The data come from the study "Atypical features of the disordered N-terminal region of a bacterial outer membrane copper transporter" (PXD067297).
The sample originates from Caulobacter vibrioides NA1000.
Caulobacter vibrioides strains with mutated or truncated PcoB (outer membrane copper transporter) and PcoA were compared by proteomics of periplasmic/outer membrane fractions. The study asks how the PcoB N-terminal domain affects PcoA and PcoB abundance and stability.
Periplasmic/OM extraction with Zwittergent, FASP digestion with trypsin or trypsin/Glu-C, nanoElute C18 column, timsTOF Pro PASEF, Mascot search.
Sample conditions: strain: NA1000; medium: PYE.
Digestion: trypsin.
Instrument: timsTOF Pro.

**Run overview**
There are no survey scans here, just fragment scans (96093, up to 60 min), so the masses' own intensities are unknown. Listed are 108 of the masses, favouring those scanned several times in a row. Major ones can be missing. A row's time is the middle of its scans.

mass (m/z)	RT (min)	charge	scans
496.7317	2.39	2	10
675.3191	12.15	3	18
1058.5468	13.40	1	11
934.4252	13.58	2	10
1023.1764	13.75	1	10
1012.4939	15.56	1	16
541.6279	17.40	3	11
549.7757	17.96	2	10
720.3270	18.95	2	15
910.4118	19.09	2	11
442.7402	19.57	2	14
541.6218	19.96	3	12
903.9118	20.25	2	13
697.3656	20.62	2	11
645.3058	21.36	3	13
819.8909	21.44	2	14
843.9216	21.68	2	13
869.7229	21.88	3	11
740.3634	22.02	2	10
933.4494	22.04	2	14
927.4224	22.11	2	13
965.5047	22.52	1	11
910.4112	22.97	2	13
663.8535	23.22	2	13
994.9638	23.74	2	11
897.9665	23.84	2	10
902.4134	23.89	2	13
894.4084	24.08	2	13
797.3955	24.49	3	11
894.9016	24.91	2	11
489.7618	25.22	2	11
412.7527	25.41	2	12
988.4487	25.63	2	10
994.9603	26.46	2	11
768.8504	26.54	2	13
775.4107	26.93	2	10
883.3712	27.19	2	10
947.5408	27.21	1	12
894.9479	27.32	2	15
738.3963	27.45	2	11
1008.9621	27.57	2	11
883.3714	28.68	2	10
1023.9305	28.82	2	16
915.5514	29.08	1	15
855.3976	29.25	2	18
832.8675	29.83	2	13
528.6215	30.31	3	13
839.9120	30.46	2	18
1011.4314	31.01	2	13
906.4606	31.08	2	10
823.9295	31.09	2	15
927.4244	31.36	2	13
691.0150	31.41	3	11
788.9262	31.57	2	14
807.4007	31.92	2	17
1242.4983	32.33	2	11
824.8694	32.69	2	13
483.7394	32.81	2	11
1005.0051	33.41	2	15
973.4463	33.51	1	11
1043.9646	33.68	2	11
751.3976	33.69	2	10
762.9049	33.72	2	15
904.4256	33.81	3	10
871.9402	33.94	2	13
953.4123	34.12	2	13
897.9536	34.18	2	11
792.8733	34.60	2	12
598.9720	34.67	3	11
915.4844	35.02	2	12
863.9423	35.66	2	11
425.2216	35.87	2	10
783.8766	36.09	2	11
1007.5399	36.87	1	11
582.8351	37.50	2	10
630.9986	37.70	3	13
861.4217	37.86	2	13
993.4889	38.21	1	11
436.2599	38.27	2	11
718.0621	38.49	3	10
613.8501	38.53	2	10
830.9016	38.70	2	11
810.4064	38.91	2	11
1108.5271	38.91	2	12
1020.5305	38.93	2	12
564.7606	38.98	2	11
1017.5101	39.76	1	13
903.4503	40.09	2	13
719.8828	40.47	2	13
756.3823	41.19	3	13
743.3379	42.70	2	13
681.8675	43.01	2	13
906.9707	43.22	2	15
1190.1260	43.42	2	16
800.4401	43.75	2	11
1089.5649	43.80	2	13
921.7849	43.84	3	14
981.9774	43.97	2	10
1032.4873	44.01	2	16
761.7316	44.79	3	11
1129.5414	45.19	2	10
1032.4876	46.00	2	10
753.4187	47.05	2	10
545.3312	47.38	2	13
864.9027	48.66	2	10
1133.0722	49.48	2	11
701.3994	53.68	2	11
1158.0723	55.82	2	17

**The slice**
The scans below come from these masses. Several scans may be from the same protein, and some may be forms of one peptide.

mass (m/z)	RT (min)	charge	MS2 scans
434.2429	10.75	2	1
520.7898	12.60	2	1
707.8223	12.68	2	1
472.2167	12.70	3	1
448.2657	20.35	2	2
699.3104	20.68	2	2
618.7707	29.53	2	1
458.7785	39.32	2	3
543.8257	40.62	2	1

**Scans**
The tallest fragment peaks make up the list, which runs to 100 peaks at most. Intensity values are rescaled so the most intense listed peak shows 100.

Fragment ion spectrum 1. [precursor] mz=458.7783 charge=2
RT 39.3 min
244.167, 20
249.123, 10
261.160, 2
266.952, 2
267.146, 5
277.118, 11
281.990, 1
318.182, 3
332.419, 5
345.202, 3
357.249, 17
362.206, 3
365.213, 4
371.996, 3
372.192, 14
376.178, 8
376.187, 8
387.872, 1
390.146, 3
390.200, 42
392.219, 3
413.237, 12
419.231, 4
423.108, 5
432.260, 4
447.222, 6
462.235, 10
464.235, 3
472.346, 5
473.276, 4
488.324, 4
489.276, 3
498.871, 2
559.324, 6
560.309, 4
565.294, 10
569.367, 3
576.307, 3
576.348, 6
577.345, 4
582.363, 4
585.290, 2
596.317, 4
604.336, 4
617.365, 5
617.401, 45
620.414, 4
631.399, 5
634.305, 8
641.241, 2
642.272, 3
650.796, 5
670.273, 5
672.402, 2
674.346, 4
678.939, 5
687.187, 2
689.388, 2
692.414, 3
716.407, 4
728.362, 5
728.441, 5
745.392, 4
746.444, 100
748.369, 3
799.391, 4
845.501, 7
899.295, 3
Candidates, best first:
1. AVEFLIPK - 0.99
Assigned peaks:
- 244.167: y2
- 357.249: y3
- 617.401: y5
- 746.444: y6
- 845.501: y7
- 447.222: b4
- 560.309: b5
- 728.441: y6-H2O
- 365.213: y6-NH3(2+)
- 419.231: a4
- 249.123: internal EF-CO
- 261.160: internal FL
- 277.118: internal EF
- 372.192: internal EFL-H2O
- 376.187: internal VEF
- 390.200: internal EFL

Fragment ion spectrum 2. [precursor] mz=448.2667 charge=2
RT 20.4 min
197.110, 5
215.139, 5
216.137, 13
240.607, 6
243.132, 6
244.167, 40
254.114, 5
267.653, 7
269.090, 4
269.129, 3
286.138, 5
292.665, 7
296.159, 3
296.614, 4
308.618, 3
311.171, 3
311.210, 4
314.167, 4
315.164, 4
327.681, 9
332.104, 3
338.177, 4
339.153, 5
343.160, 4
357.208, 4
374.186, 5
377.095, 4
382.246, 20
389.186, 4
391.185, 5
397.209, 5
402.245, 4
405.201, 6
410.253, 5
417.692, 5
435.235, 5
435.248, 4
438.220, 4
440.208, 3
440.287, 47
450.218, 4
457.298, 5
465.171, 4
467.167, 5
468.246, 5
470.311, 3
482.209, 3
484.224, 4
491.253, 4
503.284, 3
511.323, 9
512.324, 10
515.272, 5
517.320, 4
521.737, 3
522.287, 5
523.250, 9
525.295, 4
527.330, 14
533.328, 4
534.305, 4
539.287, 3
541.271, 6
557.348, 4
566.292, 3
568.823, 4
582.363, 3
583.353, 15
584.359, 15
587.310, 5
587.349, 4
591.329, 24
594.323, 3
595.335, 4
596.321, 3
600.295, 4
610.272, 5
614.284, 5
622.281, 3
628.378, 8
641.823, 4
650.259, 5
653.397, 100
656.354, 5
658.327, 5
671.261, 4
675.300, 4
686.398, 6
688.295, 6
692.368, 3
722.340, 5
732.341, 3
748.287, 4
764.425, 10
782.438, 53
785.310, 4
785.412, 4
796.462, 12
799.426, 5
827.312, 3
Candidates, best first:
1. LEAAAPVPK - 0.99
Assigned peaks:
- 244.167: y2
- 440.287: y4
- 511.323: y5
- 582.363: y6
- 653.397: y7
- 782.438: y8
- 243.132: b2
- 314.167: b3
- 764.425: y8-H2O
- 296.159: b3-H2O
- 215.139: a2
- 311.171: internal AAAP
- 343.160: internal EAAA

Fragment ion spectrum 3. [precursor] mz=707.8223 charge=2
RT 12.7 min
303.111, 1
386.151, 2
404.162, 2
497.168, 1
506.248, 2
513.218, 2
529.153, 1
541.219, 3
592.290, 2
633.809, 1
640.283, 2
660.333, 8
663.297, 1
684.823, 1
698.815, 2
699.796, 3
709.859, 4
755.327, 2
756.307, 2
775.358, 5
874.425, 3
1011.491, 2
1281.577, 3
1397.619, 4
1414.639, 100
Candidates, best first:
1. C(+57.02)AATHVDPTSAER - 0.99
Assigned peaks:
- 660.333: y6
- 775.358: y7
- 874.425: y8
- 1011.491: y9
- 506.248: y9(2+)
- 592.290: y11(2+)
- 303.111: b3
- 404.162: b4
- 541.219: b5
- 640.283: b6
- 755.327: b7
- 386.151: b4-H2O
- 698.815: p-H2O(2+)
- 1414.639: p

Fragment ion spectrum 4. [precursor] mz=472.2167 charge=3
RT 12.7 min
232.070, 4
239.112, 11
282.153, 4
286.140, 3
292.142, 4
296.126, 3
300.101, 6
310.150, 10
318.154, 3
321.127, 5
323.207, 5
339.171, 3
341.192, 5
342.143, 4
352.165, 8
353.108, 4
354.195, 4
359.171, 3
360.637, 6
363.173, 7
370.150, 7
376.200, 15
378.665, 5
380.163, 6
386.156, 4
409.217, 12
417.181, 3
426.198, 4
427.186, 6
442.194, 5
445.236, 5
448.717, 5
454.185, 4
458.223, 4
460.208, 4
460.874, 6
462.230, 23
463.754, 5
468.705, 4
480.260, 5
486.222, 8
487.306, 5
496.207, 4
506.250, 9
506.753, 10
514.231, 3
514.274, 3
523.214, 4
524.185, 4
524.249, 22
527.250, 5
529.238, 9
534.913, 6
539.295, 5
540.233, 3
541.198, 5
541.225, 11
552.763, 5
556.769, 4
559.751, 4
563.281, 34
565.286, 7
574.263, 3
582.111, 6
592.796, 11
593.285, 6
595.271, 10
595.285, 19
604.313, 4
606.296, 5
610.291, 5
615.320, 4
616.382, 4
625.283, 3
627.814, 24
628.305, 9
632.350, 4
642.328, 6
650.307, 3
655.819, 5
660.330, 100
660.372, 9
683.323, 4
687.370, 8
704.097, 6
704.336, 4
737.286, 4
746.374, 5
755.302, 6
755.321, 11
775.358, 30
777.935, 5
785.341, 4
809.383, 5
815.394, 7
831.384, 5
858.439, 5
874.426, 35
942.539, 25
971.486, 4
Same neutral mass as scan 3, in a different charge state and at about the same time. The peaks in common include that scan's b5, b7, y6, y7, y8 and y9(2+).
Candidates, best first:
1. C(+57.02)AATHVDPTSAER - 0.99
Assigned peaks:
- 462.230: y4
- 563.281: y5
- 660.330: y6
- 775.358: y7
- 874.426: y8
- 506.250: y9(2+)
- 556.769: y10(2+)
- 627.814: y12(2+)
- 232.070: b2
- 541.225: b5
- 755.321: b7
- 642.328: y6-H2O
- 386.156: b4-H2O
- 523.214: b5-H2O
- 286.140: internal PTS
- 292.142: internal ATH-H2O
- 310.150: internal ATH
- 409.217: internal ATHV
- 486.222: internal PTSAE
- 506.753: y9(2+) M+1

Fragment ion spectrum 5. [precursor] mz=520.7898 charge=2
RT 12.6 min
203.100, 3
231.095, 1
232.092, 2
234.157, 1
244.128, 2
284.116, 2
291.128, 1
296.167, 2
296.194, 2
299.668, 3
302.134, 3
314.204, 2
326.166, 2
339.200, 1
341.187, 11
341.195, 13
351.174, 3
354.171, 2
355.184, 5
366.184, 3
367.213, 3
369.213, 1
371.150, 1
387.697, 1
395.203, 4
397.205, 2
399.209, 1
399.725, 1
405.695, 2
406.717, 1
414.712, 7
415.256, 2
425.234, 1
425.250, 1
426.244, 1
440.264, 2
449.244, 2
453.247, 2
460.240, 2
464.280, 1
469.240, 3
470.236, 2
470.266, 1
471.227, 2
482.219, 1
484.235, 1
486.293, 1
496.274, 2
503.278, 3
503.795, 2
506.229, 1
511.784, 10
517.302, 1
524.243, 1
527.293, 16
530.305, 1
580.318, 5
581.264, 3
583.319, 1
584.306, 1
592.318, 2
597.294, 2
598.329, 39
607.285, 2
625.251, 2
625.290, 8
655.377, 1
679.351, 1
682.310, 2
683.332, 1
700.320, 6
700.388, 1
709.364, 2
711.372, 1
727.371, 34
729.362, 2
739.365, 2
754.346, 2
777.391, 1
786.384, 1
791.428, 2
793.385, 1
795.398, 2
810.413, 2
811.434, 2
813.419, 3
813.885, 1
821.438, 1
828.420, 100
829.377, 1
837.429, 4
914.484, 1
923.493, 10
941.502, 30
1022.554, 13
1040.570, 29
Candidates, best first:
1. VLTEASVHGK - 0.99
Assigned peaks:
- 341.195: y3
- 440.264: y4
- 527.293: y5
- 598.329: y6
- 299.668: y6(2+)
- 727.371: y7
- 828.420: y8
- 414.712: y8(2+)
- 941.502: y9
- 314.204: b3
- 700.388: b7
- 580.318: y6-H2O
- 709.364: y7-H2O
- 355.184: y7-H2O(2+)
- 810.413: y8-H2O
- 923.493: y9-H2O
- 296.194: b3-H2O
- 425.234: b4-H2O
- 496.274: b5-H2O
- 511.784: p-H2O(2+)
- 1040.570: p
- 302.134: internal TEA
- 395.203: internal ASVH

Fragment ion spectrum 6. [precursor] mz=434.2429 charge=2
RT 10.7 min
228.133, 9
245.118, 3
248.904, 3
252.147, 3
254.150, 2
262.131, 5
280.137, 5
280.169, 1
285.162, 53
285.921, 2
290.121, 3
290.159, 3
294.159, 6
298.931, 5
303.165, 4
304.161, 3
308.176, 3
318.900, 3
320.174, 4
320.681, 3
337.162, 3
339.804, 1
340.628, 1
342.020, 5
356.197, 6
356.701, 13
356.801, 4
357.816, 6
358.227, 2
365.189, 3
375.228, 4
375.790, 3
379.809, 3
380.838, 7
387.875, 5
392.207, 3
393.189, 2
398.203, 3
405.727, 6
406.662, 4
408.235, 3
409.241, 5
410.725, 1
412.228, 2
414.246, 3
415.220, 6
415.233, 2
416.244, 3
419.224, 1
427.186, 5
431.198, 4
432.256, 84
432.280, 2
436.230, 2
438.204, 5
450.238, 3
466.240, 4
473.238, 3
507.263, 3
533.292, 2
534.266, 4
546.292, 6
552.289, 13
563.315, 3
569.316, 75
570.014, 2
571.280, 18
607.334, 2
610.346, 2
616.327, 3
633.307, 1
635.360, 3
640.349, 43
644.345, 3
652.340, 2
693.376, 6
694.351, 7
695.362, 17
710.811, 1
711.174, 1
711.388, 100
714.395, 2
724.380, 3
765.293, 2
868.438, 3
Candidates, best first:
1. GVAAHGLSR - 0.99
Assigned peaks:
- 375.228: y3
- 432.256: y4
- 569.316: y5
- 285.162: y5(2+)
- 640.349: y6
- 320.681: y6(2+)
- 711.388: y7
- 356.197: y7(2+)
- 405.727: y8(2+)
- 228.133: b3
- 436.230: b5
- 693.376: b8
- 414.246: y4-H2O
- 415.233: y4-NH3
- 552.289: y5-NH3
- 694.351: y7-NH3
- 408.235: a5
- 280.137: internal AAH
- 337.162: internal AAHG

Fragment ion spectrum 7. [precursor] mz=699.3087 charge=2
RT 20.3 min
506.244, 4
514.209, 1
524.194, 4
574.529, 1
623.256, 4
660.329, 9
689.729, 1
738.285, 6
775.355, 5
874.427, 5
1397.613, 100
Candidates, best first:
1. C(+39.99)AATHVDPTSAER - 0.35
Assigned peaks:
- 660.329: y6
- 775.355: y7
- 874.427: y8
- 506.244: y9(2+)
- 524.194: b5
- 623.256: b6
- 738.285: b7
- 1397.613: p

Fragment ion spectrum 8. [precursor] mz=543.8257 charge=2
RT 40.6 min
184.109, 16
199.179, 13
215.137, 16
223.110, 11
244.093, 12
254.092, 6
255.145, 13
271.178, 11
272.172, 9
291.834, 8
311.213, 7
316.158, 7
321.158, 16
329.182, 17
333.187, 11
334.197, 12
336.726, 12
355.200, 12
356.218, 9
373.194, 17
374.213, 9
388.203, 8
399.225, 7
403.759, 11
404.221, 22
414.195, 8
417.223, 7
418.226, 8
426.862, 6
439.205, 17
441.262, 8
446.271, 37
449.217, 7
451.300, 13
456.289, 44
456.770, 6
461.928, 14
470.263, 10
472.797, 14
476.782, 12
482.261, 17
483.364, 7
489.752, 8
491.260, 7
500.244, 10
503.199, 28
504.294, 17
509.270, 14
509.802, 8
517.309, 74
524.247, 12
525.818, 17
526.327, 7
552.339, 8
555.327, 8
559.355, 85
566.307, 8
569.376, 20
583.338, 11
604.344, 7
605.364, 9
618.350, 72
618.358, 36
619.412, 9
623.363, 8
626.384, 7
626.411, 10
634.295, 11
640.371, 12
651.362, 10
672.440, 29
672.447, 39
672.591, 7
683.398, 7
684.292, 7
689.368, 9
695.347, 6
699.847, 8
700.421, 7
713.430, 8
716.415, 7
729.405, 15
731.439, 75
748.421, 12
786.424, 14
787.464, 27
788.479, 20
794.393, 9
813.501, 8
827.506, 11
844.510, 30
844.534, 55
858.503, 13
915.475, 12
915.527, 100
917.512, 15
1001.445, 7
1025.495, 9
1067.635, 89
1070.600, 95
Candidates, best first:
1. ELLLTLTQR - 0.85
Assigned peaks:
- 404.221: y3
- 517.309: y4
- 618.358: y5
- 731.439: y6
- 844.534: y7
- 356.218: b3
- 713.430: y6-H2O
- 827.506: y7-NH3
- 552.339: b5-H2O
- 215.137: a2
Probably mixed in: GLGADLLIGTR [z=2] - y3 333.187, y4 446.271, y5 559.355, y6 672.440, y7 787.464, y8 858.503, y9 915.527

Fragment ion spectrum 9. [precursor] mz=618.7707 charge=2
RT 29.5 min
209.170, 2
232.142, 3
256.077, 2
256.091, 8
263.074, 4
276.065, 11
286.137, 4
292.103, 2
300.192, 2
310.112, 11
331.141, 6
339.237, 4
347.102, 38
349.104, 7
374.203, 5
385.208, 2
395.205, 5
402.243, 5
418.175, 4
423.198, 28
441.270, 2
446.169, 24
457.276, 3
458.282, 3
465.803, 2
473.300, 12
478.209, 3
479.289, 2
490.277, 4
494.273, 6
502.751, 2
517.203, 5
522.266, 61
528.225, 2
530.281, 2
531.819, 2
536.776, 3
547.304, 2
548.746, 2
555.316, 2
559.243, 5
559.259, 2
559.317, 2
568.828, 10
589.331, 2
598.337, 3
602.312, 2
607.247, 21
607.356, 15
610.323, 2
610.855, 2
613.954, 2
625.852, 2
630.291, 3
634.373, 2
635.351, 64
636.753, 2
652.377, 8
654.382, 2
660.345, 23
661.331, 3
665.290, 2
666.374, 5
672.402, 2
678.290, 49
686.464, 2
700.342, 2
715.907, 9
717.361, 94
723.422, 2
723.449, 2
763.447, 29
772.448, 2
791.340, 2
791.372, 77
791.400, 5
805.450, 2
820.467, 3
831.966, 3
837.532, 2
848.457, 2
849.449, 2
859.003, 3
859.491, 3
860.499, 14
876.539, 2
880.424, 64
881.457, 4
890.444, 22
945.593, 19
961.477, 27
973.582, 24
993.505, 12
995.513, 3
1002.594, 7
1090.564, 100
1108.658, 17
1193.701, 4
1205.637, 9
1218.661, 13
Candidates, best first:
1. DC(+57.02)AVIAEMDGR - 0.99
Assigned peaks:
- 232.142: y2
- 478.209: y4
- 607.247: y5
- 678.290: y6
- 791.372: y7
- 890.444: y8
- 961.477: y9
- 276.065: b2
- 347.102: b3
- 446.169: b4
- 559.259: b5
- 630.291: b6
- 418.175: a4
- 331.141: internal C(+57.02)AV
Probably mixed in: HGDIVLKPLYGGGGSGVAR [z=3] - b3 310.112, b4 423.198, b5 522.266, b6 635.351, y8 660.345, y9 717.361, b7 763.447, b8 860.499, y10 880.424, b9 973.582, y11 993.505, y12 1090.564, y13 1218.661

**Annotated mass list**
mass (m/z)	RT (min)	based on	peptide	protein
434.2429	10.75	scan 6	GVAAHGLSR	lpxK
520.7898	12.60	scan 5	VLTEASVHGK	rpoC
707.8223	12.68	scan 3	C(+57.02)AATHVDPTSAER	Molybdenum cofactor sulfurase related protein (A0A0H3C6N0)
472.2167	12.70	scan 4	C(+57.02)AATHVDPTSAER	Molybdenum cofactor sulfurase related protein (A0A0H3C6N0)
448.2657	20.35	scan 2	LEAAAPVPK	lpxK
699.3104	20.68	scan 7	C(+39.99)AATHVDPTSAER (only a guess)	Molybdenum cofactor sulfurase related protein (A0A0H3C6N0), if the peptide is right
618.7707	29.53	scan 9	DC(+57.02)AVIAEMDGR	rpoC
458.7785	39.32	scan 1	AVEFLIPK	rpoC
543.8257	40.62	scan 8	ELLLTLTQR	lpxK

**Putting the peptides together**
- Scans 1, 5 and 9: 3 peptides of DNA-directed RNA polymerase subunit beta' (rpoC, Q9AAU1). These scans cover residues 1143-1153, 1181-1188 and 1327-1336 of its 1396 residues.
- Scans 2, 6 and 8: 3 peptides of Tetraacyldisaccharide 4'-kinase (lpxK, B8GYH3). These scans cover residues 70-87 and 228-236 of its 335 residues.